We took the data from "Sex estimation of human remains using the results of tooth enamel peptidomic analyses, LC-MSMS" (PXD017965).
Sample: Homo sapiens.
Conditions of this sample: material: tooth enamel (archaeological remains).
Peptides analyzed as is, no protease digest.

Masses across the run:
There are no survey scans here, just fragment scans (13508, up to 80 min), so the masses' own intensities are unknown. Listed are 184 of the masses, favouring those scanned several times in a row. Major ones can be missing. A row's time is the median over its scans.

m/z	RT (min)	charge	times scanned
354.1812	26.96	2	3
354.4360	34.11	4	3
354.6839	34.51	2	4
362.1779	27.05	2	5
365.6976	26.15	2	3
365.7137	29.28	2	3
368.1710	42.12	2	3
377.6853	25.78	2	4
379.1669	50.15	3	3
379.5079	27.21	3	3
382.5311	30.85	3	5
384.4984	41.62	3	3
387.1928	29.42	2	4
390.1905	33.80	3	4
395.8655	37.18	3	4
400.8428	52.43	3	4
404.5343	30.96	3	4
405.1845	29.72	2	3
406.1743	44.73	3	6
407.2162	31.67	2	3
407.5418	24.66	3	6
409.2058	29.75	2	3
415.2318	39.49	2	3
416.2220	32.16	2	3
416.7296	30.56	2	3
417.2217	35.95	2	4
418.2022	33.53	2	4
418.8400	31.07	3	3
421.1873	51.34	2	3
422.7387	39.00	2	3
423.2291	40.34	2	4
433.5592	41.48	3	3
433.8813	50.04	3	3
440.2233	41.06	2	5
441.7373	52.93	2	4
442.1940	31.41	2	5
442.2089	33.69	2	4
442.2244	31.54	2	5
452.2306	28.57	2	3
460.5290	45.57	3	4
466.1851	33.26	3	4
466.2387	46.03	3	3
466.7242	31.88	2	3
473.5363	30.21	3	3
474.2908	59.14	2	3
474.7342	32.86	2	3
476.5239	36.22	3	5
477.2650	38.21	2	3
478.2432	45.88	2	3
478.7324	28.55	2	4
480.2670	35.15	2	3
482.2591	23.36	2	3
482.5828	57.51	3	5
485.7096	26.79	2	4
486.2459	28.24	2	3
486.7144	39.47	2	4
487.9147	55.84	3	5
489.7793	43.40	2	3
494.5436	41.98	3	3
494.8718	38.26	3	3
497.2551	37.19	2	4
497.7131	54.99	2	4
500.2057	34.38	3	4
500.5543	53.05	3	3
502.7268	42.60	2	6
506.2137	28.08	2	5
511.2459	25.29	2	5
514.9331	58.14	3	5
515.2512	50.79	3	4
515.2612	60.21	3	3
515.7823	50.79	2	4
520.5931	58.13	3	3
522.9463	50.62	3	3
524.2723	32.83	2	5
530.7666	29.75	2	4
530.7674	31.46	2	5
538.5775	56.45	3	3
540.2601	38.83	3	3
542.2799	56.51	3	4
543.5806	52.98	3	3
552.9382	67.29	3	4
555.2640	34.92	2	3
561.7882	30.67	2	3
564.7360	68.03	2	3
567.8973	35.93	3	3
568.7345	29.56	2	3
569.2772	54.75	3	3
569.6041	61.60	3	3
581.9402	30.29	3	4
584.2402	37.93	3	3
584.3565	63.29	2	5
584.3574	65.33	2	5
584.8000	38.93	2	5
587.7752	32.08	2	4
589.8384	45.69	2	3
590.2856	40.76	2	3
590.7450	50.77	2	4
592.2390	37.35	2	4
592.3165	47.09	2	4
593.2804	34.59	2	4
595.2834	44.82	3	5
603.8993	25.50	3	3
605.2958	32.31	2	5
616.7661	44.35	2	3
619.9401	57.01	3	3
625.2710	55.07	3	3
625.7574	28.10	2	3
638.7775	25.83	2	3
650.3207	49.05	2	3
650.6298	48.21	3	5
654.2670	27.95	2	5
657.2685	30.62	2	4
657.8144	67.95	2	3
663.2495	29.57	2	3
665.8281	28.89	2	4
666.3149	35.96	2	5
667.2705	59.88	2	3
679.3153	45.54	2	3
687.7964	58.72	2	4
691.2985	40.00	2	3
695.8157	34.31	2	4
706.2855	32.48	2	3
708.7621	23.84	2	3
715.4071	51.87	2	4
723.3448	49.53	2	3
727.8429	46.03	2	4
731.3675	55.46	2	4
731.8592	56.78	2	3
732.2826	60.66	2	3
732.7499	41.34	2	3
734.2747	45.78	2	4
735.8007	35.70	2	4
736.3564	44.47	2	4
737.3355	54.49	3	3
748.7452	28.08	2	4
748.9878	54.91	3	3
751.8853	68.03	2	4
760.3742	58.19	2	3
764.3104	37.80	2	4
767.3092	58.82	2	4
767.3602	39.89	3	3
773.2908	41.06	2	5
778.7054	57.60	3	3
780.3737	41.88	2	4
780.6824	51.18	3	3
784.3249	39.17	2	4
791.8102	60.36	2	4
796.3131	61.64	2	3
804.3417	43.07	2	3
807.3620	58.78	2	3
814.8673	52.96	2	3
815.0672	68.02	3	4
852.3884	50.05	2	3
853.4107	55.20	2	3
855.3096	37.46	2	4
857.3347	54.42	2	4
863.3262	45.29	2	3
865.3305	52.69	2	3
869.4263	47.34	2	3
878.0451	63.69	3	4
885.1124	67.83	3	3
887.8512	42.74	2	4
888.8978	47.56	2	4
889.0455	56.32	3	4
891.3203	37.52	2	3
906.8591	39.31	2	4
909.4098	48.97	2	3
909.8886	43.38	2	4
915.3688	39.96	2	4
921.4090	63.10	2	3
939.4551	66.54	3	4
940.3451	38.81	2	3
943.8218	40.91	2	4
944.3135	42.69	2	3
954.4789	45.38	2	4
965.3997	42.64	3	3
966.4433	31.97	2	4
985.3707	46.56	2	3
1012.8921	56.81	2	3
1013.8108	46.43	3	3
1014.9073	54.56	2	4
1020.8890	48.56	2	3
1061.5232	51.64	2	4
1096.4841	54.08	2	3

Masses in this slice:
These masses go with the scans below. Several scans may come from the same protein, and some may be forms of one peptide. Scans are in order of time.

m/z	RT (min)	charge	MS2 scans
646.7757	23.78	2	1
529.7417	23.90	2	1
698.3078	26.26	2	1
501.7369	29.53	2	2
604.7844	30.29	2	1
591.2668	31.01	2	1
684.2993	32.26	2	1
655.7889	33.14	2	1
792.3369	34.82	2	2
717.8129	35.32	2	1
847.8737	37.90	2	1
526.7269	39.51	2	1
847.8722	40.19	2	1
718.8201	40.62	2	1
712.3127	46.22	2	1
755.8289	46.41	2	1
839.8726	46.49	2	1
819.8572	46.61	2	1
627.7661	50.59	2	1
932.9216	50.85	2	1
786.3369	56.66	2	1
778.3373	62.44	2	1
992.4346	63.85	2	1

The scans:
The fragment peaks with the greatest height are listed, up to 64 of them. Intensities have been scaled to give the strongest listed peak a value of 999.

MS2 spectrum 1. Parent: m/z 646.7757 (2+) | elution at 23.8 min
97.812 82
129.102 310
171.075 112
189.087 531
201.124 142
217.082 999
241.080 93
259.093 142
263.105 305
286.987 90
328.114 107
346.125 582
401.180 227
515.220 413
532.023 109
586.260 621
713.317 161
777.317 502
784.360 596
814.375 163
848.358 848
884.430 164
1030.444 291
Putative IDs:
  SEEVAGGREDPM(ox) 0.90
Protein: Ameloblastin (AMBN, Q9NP70)
Peak assignments: 189.09 (a2), 217.08 (b2), 241.08 (int. EE-H2O), 259.09 (int. EE), 263.11 (y2), 328.11 (b3-H2O), 346.13 (b3), 401.18 (int. RED), 713.32 (y7-CH4SO), 777.32 (y7), 784.36 (y8-CH4SO), 848.36 (y8), 1030.44 (b10)

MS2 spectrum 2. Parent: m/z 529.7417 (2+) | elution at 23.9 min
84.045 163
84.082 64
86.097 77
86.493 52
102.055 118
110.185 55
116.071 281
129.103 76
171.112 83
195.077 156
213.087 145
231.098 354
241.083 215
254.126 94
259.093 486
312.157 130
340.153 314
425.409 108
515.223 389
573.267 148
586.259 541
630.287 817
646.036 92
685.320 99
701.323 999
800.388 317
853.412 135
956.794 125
Putative IDs:
  EEVAGGREDP 0.98
Protein: Ameloblastin (AMBN, Q9NP70)
Peak assignments: 84.05 (E-H2O immonium), 102.06 (a1), 116.07 (y1), 171.11 (int. VA), 213.09 (y2-H2O), 231.10 (y2), 241.08 (b2-H2O), 259.09 (b2), 340.15 (b3-H2O), 573.27 (y5), 630.29 (y6), 701.32 (y7), 800.39 (y8)

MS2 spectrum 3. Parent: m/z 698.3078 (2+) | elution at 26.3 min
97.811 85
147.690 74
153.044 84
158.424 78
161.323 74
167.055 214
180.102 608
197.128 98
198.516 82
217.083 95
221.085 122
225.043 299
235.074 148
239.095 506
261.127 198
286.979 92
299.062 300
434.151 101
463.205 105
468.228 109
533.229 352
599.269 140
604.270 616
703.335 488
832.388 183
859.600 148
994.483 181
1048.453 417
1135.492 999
Putative IDs:
  IM(ox)SSEEVAGGRED 0.99
Protein: Ameloblastin (AMBN, Q9NP70)
Peak assignments: 197.13 (b2-CH4SO), 217.08 (int. SE), 235.07 (int. M(ox)S), 261.13 (b2), 533.23 (y5), 604.27 (y6), 703.34 (y7), 832.39 (y8), 1048.45 (y10), 1135.49 (y11)

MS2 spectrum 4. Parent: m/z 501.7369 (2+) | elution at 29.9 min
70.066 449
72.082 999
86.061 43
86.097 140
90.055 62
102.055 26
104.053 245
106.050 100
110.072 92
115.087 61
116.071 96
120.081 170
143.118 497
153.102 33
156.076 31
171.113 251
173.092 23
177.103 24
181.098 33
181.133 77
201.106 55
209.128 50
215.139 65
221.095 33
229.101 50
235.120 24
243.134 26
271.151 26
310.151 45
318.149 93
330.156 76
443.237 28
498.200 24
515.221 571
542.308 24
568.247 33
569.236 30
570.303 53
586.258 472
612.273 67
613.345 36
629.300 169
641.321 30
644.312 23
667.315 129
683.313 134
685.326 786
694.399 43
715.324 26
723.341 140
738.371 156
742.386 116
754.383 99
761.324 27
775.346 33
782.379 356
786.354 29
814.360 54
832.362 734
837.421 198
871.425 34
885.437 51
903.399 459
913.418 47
Putative IDs:
  VAGGREDPMA 0.99
Protein: Ameloblastin (AMBN, Q9NP70)
Peak assignments: 70.07 (P immonium), 72.08 (V immonium), 90.06 (y1), 102.06 (E immonium), 104.05 (M immonium), 143.12 (a2), 153.10 (b2-H2O), 171.11 (b2), 201.11 (int. PM-CO), 221.10 (y2), 229.10 (int. PM), 271.15 (int. GGR), 318.15 (y3), 542.31 (a6), 570.30 (b6), 667.32 (b7-H2O), 685.33 (b7), 754.38 (a8), 775.35 (y7), 782.38 (b8), 832.36 (y8), 903.40 (y9), 913.42 (b9)

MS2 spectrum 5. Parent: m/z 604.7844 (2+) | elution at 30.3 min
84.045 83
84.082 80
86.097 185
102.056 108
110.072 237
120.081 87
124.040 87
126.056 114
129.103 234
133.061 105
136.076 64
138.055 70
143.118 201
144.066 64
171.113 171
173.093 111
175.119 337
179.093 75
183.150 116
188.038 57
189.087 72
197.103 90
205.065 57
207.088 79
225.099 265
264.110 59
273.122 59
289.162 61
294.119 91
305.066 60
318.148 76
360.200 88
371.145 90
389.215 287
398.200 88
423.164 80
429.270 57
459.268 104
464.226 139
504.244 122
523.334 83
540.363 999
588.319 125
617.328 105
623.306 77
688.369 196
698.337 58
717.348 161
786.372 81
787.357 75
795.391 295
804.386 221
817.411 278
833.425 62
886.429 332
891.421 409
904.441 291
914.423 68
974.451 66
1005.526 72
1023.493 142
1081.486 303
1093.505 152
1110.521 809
Putative IDs:
  GIM(ox)SSEEVAGGR 0.99
Protein: Ameloblastin (AMBN, Q9NP70)
Peak assignments: 84.05 (E-H2O immonium), 86.10 (L/I immonium), 102.06 (E immonium), 143.12 (a2), 171.11 (b2), 175.12 (y1), 289.16 (y3), 318.15 (b3), 360.20 (y4), 459.27 (y5), 717.35 (y7), 786.37 (y8-H2O), 787.36 (y8-NH3), 804.39 (y8), 891.42 (y9), 974.45 (y10-CH4SO)

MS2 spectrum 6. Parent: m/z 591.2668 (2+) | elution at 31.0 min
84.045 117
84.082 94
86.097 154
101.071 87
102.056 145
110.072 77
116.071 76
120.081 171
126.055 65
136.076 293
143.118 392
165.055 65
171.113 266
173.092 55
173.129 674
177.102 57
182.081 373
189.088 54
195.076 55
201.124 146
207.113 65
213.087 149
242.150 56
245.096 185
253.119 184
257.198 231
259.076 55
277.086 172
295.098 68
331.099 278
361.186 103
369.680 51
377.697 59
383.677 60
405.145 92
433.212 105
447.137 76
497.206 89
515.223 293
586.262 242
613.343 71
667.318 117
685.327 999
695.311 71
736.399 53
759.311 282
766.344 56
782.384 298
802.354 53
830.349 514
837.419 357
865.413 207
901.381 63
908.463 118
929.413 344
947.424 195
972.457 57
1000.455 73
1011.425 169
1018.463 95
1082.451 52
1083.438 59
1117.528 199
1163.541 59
Compared with scan 4, the neutral mass is about 179.06 Da heavier. Shared peaks include scan 4's b2, b7 and b8. Shifted by that mass: that scan's y3 to 497.21 (y4 here), y8 to 1011.43 (y9 here), y9 to 1082.45 (y10 here).
Putative IDs:
  VAGGREDPM(ox)AY 0.99
Protein: Ameloblastin (AMBN, Q9NP70)
Peak assignments: 84.05 (E-H2O immonium), 102.06 (E immonium), 136.08 (Y immonium), 143.12 (a2), 171.11 (b2), 182.08 (y1), 253.12 (y2), 433.21 (y4-CH4SO), 497.21 (y4), 667.32 (b7-H2O), 685.33 (b7), 782.38 (b8), 865.41 (b9-CH4SO), 929.41 (b9), 947.42 (y9-CH4SO), 972.46 (a10), 1000.46 (b10), 1011.43 (y9), 1018.46 (y10-CH4SO), 1082.45 (y10)

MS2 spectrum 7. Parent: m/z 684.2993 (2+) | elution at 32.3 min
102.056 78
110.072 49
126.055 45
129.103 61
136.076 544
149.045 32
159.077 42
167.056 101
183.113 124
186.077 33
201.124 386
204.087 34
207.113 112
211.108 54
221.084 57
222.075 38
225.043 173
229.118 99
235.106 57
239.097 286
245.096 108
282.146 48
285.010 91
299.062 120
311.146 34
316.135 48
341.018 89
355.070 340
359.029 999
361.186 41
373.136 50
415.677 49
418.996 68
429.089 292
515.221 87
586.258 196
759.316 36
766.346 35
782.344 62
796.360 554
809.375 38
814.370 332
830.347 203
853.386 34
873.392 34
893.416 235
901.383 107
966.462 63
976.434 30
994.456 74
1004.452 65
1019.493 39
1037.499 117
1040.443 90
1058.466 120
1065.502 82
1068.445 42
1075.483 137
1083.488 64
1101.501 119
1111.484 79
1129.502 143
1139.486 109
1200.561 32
Putative IDs:
  EVAGGREDPM(ox)AYG 0.90
Protein: Ameloblastin (AMBN, Q9NP70)
Peak assignments: 102.06 (a1), 136.08 (Y immonium), 201.12 (a2), 211.11 (b2-H2O), 229.12 (b2), 282.15 (b3-H2O), 316.14 (int. PM(ox)A), 796.36 (b8-H2O), 814.37 (b8), 893.42 (b9-H2O), 1004.45 (y10-CH4SO), 1040.44 (b10-H2O), 1058.47 (b10), 1065.50 (b11-CH4SO), 1068.45 (y10), 1075.48 (y11-CH4SO), 1101.50 (a11), 1111.48 (b11-H2O), 1129.50 (b11), 1139.49 (y11)

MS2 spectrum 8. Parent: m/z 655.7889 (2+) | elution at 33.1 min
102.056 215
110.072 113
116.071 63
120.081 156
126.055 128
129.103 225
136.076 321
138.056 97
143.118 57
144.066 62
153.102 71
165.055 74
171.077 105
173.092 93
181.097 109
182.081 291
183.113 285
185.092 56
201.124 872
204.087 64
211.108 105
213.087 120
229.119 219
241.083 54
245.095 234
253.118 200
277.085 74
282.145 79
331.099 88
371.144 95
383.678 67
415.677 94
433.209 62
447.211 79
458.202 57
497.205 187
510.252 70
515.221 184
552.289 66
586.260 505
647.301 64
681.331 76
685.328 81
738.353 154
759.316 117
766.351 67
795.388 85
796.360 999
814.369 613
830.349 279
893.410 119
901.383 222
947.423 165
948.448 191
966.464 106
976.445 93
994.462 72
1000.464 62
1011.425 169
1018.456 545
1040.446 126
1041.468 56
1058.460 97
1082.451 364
Compared with scan 7, the neutral mass is about 57.02 Da lighter. The peaks in common include scan 7's b2, b8 and b10. Moved by the same mass: scan 7's y10 to 1011.43 (y9 here), y11 to 1082.45 (y10 here).
Putative IDs:
  EVAGGREDPM(ox)AY 0.90
Protein: Ameloblastin (AMBN, Q9NP70)
Peak assignments: 102.06 (a1), 136.08 (Y immonium), 182.08 (y1), 185.09 (int. DP-CO), 201.12 (a2), 211.11 (b2-H2O), 213.09 (int. DP), 229.12 (b2), 245.10 (int. PM(ox)), 253.12 (y2), 282.15 (b3-H2O), 433.21 (y4-CH4SO), 447.21 (b9-H2O 2+), 458.20 (int. GRED), 497.21 (y4), 552.29 (b6-H2O), 681.33 (b7-H2O), 796.36 (b8-H2O), 814.37 (b8), 893.41 (b9-H2O), 947.42 (y9-CH4SO), 994.46 (b10-CH4SO), 1011.43 (y9), 1018.46 (y10-CH4SO), 1040.45 (b10-H2O), 1058.46 (b10), 1082.45 (y10)

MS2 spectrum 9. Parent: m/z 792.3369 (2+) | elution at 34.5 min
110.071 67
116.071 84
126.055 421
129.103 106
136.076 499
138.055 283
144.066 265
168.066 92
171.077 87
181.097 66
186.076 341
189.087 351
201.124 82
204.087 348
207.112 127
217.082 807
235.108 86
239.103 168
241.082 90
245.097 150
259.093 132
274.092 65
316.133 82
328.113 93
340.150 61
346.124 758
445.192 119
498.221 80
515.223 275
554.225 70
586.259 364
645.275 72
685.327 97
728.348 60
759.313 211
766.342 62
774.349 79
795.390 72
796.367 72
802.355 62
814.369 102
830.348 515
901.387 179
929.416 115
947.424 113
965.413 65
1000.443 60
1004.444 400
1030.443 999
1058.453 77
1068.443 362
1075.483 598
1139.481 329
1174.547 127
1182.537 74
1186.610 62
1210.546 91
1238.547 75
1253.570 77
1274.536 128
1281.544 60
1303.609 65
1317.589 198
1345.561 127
Against scan 7, the neutral mass is about 216.08 Da heavier. The peaks in common include that scan's y10 and y11. Moved by the same mass: that scan's b2 to 445.19 (b4 here), b8 to 1030.44 (b10 here), b10 to 1274.54 (b12 here), b11 to 1345.56 (b13 here).
Putative IDs:
  SEEVAGGREDPM(ox)AYG 0.99
Protein: Ameloblastin (AMBN, Q9NP70)
Peak assignments: 136.08 (Y immonium), 189.09 (a2), 207.11 (int. AY-CO), 217.08 (b2), 235.11 (int. AY), 239.10 (y2), 241.08 (int. EE-H2O), 245.10 (int. PM(ox)), 259.09 (int. EE), 316.13 (int. PM(ox)A), 328.11 (b3-H2O), 346.12 (b3), 445.19 (b4), 498.22 (b5-H2O), 554.23 (y5), 947.42 (y9-CH4SO), 1004.44 (y10-CH4SO), 1030.44 (b10), 1068.44 (y10), 1075.48 (y11-CH4SO), 1139.48 (y11), 1174.55 (y12-CH4SO), 1238.55 (y12), 1274.54 (b12), 1345.56 (b13)

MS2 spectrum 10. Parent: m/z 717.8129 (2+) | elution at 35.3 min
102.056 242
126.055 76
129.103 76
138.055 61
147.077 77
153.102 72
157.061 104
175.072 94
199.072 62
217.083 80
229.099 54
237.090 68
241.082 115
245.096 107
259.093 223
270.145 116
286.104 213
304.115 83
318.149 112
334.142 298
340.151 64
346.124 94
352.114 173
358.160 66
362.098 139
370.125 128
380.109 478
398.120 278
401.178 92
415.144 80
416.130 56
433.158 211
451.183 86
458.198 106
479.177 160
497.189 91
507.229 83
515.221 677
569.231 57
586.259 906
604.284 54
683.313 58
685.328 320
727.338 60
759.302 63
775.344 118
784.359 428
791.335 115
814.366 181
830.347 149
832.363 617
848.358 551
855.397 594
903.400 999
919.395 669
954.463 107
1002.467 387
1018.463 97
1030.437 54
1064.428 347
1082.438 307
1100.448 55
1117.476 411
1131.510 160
Relative to scan 4, the neutral mass is about 432.15 Da heavier. The peaks in common include scan 4's y3, y7, y8 and y9. Shifted by that mass: that scan's b7 to 1117.48 (b11 here).
Putative IDs:
  SSEEVAGGREDPMA 0.99
Protein: Ameloblastin (AMBN, Q9NP70)
Peak assignments: 102.06 (E immonium), 147.08 (a2), 157.06 (b2-H2O), 175.07 (b2), 286.10 (b3-H2O), 304.12 (b3), 318.15 (y3), 340.15 (int. EEV-H2O), 346.12 (int. SEE), 358.16 (int. EEV), 401.18 (int. RED), 415.14 (b4-H2O), 433.16 (b4), 458.20 (int. GRED), 775.34 (y7), 832.36 (y8), 855.40 (b9-H2O), 903.40 (y9), 1100.45 (b11-NH3), 1117.48 (b11), 1131.51 (y11)

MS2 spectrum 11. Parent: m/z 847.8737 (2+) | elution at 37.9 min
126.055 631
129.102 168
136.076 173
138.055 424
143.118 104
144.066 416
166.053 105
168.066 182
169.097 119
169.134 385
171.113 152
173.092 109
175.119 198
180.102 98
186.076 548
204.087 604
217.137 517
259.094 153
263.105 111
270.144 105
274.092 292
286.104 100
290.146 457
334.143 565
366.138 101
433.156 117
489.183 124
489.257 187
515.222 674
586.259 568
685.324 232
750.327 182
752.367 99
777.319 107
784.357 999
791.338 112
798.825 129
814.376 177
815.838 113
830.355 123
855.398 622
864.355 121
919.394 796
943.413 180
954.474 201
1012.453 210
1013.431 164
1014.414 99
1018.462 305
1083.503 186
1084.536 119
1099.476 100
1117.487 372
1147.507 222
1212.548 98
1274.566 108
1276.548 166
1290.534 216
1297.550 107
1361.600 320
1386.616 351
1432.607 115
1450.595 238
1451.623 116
Putative IDs:
  IMSSEEVAGGREDPM(ox)A 0.90
Protein: Ameloblastin (AMBN, Q9NP70)
Peak assignments: 173.09 (y2-CH4SO), 217.14 (a2), 270.14 (y3-CH4SO), 334.14 (y3), 433.16 (int. SSEE), 784.36 (y8-CH4SO), 791.34 (y7), 855.40 (y9-CH4SO), 919.39 (y9), 943.41 (b10-H2O), 1018.46 (y10), 1083.50 (y11-CH4SO), 1147.51 (y11), 1212.55 (y12-CH4SO), 1276.55 (y12), 1361.60 (b13), 1386.62 (y14-CH4SO), 1432.61 (y14-H2O)

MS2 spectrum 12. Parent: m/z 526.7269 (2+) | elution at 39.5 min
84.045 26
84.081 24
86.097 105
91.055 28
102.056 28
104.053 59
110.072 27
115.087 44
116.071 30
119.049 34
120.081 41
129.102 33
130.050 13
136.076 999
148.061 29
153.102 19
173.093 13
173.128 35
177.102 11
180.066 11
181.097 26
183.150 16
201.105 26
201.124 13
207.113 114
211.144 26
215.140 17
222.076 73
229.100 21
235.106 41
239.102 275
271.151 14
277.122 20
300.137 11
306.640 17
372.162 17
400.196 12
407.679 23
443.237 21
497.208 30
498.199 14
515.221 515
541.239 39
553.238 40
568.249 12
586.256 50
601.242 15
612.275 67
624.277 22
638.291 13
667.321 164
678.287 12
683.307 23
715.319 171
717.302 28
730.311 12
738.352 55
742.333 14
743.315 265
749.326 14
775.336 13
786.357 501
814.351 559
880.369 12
Against scan 9, the neutral mass is about 531.22 Da lighter. Shared peaks include scan 9's y2. Moved by the same mass: scan 9's b12 to 743.32 (b7 here), b13 to 814.35 (b8 here).
Putative IDs:
  GGREDPMAYG 0.98
Protein: Ameloblastin (AMBN, Q9NP70)
Peak assignments: 84.05 (E-H2O immonium), 102.06 (E immonium), 104.05 (M immonium), 136.08 (Y immonium), 201.11 (int. PM-CO), 207.11 (int. AY-CO), 229.10 (int. PM), 235.11 (int. AY), 239.10 (y2), 271.15 (b3), 300.14 (int. PMA), 306.64 (b6 2+), 372.16 (b7 2+), 400.20 (b4), 407.68 (b8 2+), 497.21 (b5-H2O), 498.20 (b5-NH3), 515.22 (b5), 612.28 (b6), 715.32 (a7), 743.32 (b7), 786.36 (a8), 814.35 (b8)

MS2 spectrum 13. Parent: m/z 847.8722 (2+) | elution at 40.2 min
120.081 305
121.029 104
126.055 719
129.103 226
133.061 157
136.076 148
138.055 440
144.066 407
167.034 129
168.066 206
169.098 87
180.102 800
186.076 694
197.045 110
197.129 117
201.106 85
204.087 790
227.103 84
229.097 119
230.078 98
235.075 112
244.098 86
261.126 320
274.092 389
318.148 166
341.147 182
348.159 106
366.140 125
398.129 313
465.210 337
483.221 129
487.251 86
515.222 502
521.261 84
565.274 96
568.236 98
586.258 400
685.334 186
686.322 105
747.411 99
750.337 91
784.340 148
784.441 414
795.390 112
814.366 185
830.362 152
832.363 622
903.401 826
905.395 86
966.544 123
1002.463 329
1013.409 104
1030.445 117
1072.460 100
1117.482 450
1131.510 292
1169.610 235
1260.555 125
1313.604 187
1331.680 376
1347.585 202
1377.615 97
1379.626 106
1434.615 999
Compared with scan 3, this peptide measures about 299.13 Da heavier. Recurring here: scan 3's b2. Moved by the same mass: that scan's y5 to 832.36 (y8 here), y6 to 903.40 (y9 here), y7 to 1002.46 (y10 here), y8 to 1131.51 (y11 here), y10 to 1347.59 (y13 here).
Putative IDs:
  IM(ox)SSEEVAGGREDPMA 0.99
Protein: Ameloblastin (AMBN, Q9NP70)
Peak assignments: 197.13 (b2-CH4SO), 261.13 (b2), 318.15 (y3), 348.16 (b3), 832.36 (y8), 903.40 (y9), 1002.46 (y10), 1131.51 (y11), 1260.56 (y12), 1313.60 (b13-CH4SO), 1347.59 (y13), 1434.62 (y14)

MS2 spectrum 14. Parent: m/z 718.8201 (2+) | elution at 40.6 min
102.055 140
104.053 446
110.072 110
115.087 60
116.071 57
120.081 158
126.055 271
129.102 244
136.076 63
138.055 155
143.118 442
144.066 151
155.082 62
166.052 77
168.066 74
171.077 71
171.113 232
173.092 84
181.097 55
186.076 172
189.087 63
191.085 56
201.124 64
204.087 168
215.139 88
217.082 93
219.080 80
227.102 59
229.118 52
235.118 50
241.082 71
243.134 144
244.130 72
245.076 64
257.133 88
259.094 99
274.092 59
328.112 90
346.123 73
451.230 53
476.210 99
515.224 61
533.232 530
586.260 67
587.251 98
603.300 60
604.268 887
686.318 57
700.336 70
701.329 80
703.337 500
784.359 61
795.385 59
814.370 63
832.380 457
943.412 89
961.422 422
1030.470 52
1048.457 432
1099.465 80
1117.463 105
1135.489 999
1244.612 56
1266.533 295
Against scan 3, the neutral mass is about 41.02 Da heavier. The peaks in common include scan 3's y5, y6, y7, y8, y10 and y11.
Putative IDs:
  GIMSSEEVAGGRED 0.99
Protein: Ameloblastin (AMBN, Q9NP70)
Peak assignments: 102.06 (E immonium), 104.05 (M immonium), 143.12 (a2), 171.11 (b2), 189.09 (int. SE-CO), 191.09 (int. MS-CO), 201.12 (int. EV-CO), 217.08 (int. SE), 219.08 (int. MS), 229.12 (int. EV), 241.08 (int. EE-H2O), 245.08 (y2-H2O), 259.09 (int. EE), 328.11 (int. SEE-H2O), 346.12 (int. SEE), 515.22 (y5-H2O), 533.23 (y5), 586.26 (y6-H2O), 587.25 (b6-H2O), 604.27 (y6), 703.34 (y7), 814.37 (y8-H2O), 832.38 (y8), 943.41 (b10-H2O), 961.42 (b10), 1048.46 (y10), 1135.49 (y11), 1266.53 (y12)

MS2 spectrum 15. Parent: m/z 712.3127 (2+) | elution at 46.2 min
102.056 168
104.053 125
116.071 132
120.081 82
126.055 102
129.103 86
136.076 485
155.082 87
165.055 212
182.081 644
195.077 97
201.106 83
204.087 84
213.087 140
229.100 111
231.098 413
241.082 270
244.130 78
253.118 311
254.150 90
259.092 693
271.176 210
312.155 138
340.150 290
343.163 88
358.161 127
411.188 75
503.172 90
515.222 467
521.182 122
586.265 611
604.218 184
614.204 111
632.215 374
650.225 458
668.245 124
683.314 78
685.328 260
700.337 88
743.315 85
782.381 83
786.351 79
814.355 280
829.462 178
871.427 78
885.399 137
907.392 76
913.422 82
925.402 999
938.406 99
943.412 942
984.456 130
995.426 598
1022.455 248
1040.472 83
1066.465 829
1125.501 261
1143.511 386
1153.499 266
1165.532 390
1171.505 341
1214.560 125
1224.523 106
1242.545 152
Against scan 2, the neutral mass is about 365.14 Da heavier. The peaks in common include scan 2's b2. Shifted by that mass: that scan's y5 to 938.41 (y8 here), y6 to 995.43 (y9 here), y7 to 1066.47 (y10 here), y8 to 1165.53 (y11 here).
Putative IDs:
  EEVAGGREDPMAY 0.99
Protein: Ameloblastin (AMBN, Q9NP70)
Peak assignments: 102.06 (a1), 104.05 (M immonium), 136.08 (Y immonium), 182.08 (y1), 201.11 (int. PM-CO), 213.09 (int. DP), 229.10 (int. PM), 231.10 (a2), 241.08 (b2-H2O), 253.12 (y2), 259.09 (b2), 340.15 (b3-H2O), 358.16 (b3), 411.19 (b4-H2O), 925.40 (b9-H2O), 938.41 (y8), 943.41 (b9), 995.43 (y9), 1022.46 (b10-H2O), 1040.47 (b10), 1066.47 (y10), 1143.51 (a11), 1153.50 (b11-H2O), 1165.53 (y11), 1171.51 (b11), 1224.52 (b12-H2O), 1242.55 (b12)

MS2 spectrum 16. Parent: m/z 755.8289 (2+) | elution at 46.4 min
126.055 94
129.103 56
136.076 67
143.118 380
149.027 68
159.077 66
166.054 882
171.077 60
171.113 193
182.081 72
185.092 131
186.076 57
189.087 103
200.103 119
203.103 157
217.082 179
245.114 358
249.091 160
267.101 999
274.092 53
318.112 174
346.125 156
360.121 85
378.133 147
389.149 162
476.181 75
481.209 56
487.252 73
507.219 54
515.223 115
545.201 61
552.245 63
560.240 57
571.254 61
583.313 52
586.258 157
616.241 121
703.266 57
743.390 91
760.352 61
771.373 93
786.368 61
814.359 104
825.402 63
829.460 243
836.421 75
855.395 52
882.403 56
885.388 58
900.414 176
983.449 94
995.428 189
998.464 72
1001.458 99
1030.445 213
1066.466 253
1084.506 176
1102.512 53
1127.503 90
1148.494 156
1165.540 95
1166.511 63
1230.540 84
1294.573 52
Relative to scan 15, this peptide measures about 87.03 Da heavier. Recurring here: scan 15's y1, y9, y10 and y11. Moved by the same mass: scan 15's b2 to 346.13 (b3 here), b9 to 1030.45 (b10 here), b10 to 1127.50 (b11 here).
Putative IDs:
  SEEVAGGREDPMAY 0.99
Protein: Ameloblastin (AMBN, Q9NP70)
Peak assignments: 136.08 (Y immonium), 182.08 (y1), 189.09 (a2), 217.08 (b2), 346.13 (b3), 481.21 (y4), 507.22 (b10-NH3 2+), 786.37 (b8), 995.43 (y9), 1030.45 (b10), 1066.47 (y10), 1127.50 (b11), 1148.49 (y11-NH3), 1165.54 (y11), 1294.57 (y12)

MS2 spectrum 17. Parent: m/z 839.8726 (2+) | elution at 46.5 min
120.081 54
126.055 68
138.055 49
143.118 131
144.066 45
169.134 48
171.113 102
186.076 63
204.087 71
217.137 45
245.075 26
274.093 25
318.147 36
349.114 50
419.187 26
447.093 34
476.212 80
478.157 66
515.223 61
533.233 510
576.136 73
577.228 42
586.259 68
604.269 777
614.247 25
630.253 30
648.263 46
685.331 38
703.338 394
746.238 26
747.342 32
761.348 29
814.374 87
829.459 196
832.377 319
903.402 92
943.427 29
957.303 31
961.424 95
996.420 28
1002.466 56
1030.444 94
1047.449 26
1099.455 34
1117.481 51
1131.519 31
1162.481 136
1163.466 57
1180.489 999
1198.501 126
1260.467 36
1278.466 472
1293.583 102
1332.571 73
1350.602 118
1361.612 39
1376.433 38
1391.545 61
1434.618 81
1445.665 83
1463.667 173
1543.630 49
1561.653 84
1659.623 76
Relative to scan 13, this peptide measures about 16.00 Da lighter. The peaks in common include scan 13's y3, y8, y9, y10, y11 and y14.
Putative IDs:
  IMSSEEVAGGREDPMA 0.90
Protein: Ameloblastin (AMBN, Q9NP70)
Peak assignments: 217.14 (a2), 318.15 (y3), 832.38 (y8), 903.40 (y9), 943.43 (b10-H2O), 961.42 (b10), 1002.47 (y10), 1131.52 (y11), 1361.61 (b13), 1434.62 (y14)

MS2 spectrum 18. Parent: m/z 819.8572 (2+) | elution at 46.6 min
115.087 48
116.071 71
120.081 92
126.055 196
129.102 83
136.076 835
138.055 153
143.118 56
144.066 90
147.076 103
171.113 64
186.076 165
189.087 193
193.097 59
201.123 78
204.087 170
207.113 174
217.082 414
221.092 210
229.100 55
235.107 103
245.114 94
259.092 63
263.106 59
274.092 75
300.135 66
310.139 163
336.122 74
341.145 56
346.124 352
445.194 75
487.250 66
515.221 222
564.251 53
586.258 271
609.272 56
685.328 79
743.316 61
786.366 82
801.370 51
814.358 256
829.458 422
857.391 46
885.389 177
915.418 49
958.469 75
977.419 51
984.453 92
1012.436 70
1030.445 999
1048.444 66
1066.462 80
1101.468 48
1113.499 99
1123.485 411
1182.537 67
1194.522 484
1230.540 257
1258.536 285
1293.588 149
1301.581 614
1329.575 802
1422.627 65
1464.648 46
Relative to scan 16, this peptide measures about 128.06 Da heavier. Shared peaks include scan 16's b2, b3 and b10. Shifted by that mass: that scan's y1 to 310.14 (y3 here), y4 to 609.27 (y6 here), y9 to 1123.49 (y11 here), y10 to 1194.52 (y12 here), y11 to 1293.59 (y13 here).
Putative IDs:
  SEEVAGGREDPMAYGA 0.99
Protein: Ameloblastin (AMBN, Q9NP70)
Peak assignments: 136.08 (Y immonium), 143.12 (int. VA-CO), 147.08 (y2), 171.11 (int. VA), 189.09 (a2), 193.10 (int. YG-CO), 207.11 (int. AY-CO), 217.08 (b2), 221.09 (int. YG), 229.10 (int. PM), 235.11 (int. AY), 259.09 (int. EE), 300.14 (int. PMA), 310.14 (y3), 346.12 (b3), 445.19 (b4), 564.25 (b11 2+), 609.27 (y6), 915.42 (b9), 1012.44 (b10-H2O), 1030.45 (b10), 1048.44 (y10-H2O), 1066.46 (y10), 1123.49 (y11), 1194.52 (y12), 1230.54 (a12), 1258.54 (b12), 1293.59 (y13), 1301.58 (a13), 1329.58 (b13), 1422.63 (y14)

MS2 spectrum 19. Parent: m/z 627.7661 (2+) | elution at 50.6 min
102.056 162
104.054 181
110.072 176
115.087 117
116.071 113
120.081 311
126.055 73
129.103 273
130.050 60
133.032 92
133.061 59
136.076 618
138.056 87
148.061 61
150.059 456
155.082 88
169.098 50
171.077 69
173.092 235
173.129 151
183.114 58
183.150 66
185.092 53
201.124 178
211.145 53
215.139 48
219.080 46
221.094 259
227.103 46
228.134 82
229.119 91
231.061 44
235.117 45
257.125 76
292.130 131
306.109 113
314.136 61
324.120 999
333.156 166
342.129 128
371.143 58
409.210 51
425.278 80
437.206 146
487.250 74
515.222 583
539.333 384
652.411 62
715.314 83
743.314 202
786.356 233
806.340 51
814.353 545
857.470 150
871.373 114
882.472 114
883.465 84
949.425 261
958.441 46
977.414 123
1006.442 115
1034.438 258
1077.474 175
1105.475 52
Against scan 12, the neutral mass is about 202.08 Da heavier. Shared peaks include that scan's b5, b7 and b8.
Putative IDs:
  GGREDPMAYGAM 0.98
Protein: Ameloblastin (AMBN, Q9NP70)
Peak assignments: 102.06 (E immonium), 104.05 (M immonium), 136.08 (Y immonium), 150.06 (y1), 221.09 (y2), 292.13 (int. AYG), 324.12 (int. EDP-H2O), 342.13 (int. EDP), 515.22 (b5), 743.31 (b7), 786.36 (a8), 814.35 (b8), 949.43 (a9), 977.41 (b9), 1006.44 (a10), 1034.44 (b10), 1077.47 (a11), 1105.48 (b11)

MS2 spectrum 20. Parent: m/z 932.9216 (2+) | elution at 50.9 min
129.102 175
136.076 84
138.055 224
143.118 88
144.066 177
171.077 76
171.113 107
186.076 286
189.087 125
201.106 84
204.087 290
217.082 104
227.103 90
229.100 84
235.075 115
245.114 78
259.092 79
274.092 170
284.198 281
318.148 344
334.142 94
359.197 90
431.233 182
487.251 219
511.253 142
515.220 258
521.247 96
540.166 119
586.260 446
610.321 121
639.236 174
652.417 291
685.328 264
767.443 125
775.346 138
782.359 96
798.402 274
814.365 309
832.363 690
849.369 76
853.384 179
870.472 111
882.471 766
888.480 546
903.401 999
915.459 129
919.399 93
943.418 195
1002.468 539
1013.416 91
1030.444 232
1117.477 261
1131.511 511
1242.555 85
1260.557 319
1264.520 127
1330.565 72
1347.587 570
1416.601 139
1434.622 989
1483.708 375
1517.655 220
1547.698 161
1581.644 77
Against scan 13, this peptide measures about 170.10 Da heavier. The peaks in common include that scan's y3, y8, y9, y10, y11, y12, y13 and y14. Moved by the same mass: scan 13's b2 to 431.23 (b4 here).
Putative IDs:
  LGIM(ox)SSEEVAGGREDPMA 0.99
Protein: Ameloblastin (AMBN, Q9NP70)
Peak assignments: 143.12 (a2), 171.11 (b2), 189.09 (int. SE-CO), 201.11 (int. PM-CO), 217.08 (int. SE), 229.10 (int. PM), 235.08 (int. M(ox)S), 259.09 (int. EE), 284.20 (b3), 318.15 (y3), 431.23 (b4), 775.35 (y7), 832.36 (y8), 903.40 (y9), 1002.47 (y10), 1131.51 (y11), 1242.56 (y12-H2O), 1260.56 (y12), 1330.57 (y13-NH3), 1347.59 (y13), 1416.60 (y14-H2O), 1434.62 (y14), 1483.71 (b15-CH4SO), 1517.66 (y15-CH4SO), 1547.70 (b15), 1581.64 (y15)

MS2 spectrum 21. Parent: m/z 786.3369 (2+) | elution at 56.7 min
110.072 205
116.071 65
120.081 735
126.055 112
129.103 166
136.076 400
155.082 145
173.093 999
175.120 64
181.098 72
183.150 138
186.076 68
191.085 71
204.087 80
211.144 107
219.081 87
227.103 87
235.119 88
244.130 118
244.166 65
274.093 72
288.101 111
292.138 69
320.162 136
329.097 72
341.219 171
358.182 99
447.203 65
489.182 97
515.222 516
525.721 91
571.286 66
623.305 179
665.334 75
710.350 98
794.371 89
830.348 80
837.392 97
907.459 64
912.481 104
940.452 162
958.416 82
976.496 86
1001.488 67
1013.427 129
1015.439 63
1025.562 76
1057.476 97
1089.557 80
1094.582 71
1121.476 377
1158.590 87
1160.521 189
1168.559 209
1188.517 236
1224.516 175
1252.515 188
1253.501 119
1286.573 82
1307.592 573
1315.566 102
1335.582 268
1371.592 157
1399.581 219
Putative IDs:
  GGREDPM(ox)AYGAMFPG 0.90
Protein: Ameloblastin (AMBN, Q9NP70)
Peak assignments: 120.08 (F immonium), 136.08 (Y immonium), 155.08 (y2-H2O), 173.09 (y2), 320.16 (y3), 515.22 (b5), 525.72 (b10 2+), 830.35 (b8), 1057.48 (b11-CH4SO), 1121.48 (b11), 1188.52 (b12-CH4SO), 1224.52 (a12), 1252.52 (b12), 1335.58 (b13-CH4SO), 1371.59 (a13), 1399.58 (b13)

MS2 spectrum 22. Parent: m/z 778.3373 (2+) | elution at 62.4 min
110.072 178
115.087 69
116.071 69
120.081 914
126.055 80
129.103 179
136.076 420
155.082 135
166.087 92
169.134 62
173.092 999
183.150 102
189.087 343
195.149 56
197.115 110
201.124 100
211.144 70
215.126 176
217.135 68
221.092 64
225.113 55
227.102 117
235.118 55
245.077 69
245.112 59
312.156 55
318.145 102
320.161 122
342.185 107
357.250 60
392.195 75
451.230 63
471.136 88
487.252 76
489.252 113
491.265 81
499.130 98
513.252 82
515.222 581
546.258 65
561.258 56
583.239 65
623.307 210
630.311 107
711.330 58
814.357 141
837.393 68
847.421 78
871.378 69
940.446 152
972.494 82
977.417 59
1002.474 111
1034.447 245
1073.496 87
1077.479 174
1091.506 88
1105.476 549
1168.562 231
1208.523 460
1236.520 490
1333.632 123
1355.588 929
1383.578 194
Against scan 21, the neutral mass is about 16.00 Da lighter. The peaks in common include scan 21's b5, y2 and y3. Shifted by that mass: that scan's b8 to 814.36, b11 to 1105.48, b12 to 1236.52, b13 to 1383.58.
Putative IDs:
  GGREDPMAYGAMFPG 0.99
Protein: Ameloblastin (AMBN, Q9NP70)
Peak assignments: 120.08 (F immonium), 136.08 (Y immonium), 155.08 (y2-H2O), 173.09 (y2), 221.09 (int. YG), 245.08 (int. ED), 320.16 (y3), 515.22 (b5), 814.36 (b8), 977.42 (b9), 1034.45 (b10), 1077.48 (a11), 1105.48 (b11), 1208.52 (a12), 1236.52 (b12), 1355.59 (a13), 1383.58 (b13)

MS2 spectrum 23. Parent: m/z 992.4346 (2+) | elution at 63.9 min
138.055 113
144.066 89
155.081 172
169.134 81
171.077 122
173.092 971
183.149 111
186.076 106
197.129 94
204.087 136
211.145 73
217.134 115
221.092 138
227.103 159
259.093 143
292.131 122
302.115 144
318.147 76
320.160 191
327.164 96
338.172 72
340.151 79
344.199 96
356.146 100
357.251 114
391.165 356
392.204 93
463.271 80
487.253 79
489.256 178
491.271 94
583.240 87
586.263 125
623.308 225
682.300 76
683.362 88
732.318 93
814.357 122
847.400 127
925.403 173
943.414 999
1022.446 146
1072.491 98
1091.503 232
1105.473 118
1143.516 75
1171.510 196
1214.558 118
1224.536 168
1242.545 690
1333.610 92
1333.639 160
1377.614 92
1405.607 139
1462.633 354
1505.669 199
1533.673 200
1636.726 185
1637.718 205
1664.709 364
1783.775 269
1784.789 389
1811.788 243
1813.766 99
Against scan 22, the neutral mass is about 428.19 Da heavier. Shared peaks include scan 22's y2 and y3. Moved by the same mass: that scan's b5 to 943.41 (b9 here), b8 to 1242.55 (b12 here), b9 to 1405.61 (b13 here), b10 to 1462.63 (b14 here), b11 to 1533.67 (b15 here).
Putative IDs:
  EEVAGGREDPMAYGAMFPG 0.99
Protein: Ameloblastin (AMBN, Q9NP70)
Peak assignments: 155.08 (y2-H2O), 173.09 (y2), 221.09 (int. YG), 259.09 (b2), 292.13 (int. AYG), 320.16 (y3), 340.15 (b3-H2O), 586.26 (b11 2+), 925.40 (b9-H2O), 943.41 (b9), 1022.45 (b10-H2O), 1143.52 (a11), 1171.51 (b11), 1214.56 (a12), 1224.54 (b12-H2O), 1242.55 (b12), 1377.61 (a13), 1405.61 (b13), 1462.63 (b14), 1505.67 (a15), 1533.67 (b15), 1664.71 (b16), 1783.78 (a17), 1784.79 (a17 M+1), 1811.79 (b17)

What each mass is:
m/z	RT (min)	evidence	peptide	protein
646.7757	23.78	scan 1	SEEVAGGREDPM(ox)	AMBN
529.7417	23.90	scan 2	EEVAGGREDP	AMBN
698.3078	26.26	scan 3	IM(ox)SSEEVAGGRED	AMBN
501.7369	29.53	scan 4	VAGGREDPMA	AMBN
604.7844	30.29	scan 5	GIM(ox)SSEEVAGGR	AMBN
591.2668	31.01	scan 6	VAGGREDPM(ox)AY	AMBN
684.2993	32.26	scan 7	EVAGGREDPM(ox)AYG	AMBN
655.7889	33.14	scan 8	EVAGGREDPM(ox)AY	AMBN
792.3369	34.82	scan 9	SEEVAGGREDPM(ox)AYG	AMBN
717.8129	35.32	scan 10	SSEEVAGGREDPMA	AMBN
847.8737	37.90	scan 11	IMSSEEVAGGREDPM(ox)A	AMBN
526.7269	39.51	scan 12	GGREDPMAYG	AMBN
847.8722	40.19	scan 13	IM(ox)SSEEVAGGREDPMA	AMBN
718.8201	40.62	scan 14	GIMSSEEVAGGRED	AMBN
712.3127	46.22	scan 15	EEVAGGREDPMAY	AMBN
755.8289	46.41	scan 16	SEEVAGGREDPMAY	AMBN
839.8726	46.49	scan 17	IMSSEEVAGGREDPMA	AMBN
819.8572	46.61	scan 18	SEEVAGGREDPMAYGA	AMBN
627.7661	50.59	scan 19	GGREDPMAYGAM	AMBN
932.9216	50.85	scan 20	LGIM(ox)SSEEVAGGREDPMA	AMBN
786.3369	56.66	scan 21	GGREDPM(ox)AYGAMFPG	AMBN
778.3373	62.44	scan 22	GGREDPMAYGAMFPG	AMBN
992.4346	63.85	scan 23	EEVAGGREDPMAYGAMFPG	AMBN

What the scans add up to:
- Scans 1, 2, 3, 4, 5, 6, 7, 8, 9, 10, 11, 12, 13, 14, 15, 16, 17, 18, 19, 20, 21, 22 and 23: 20 peptides of Ameloblastin (AMBN, Q9NP70). These scans cover residues 257-281 of its 447 residues.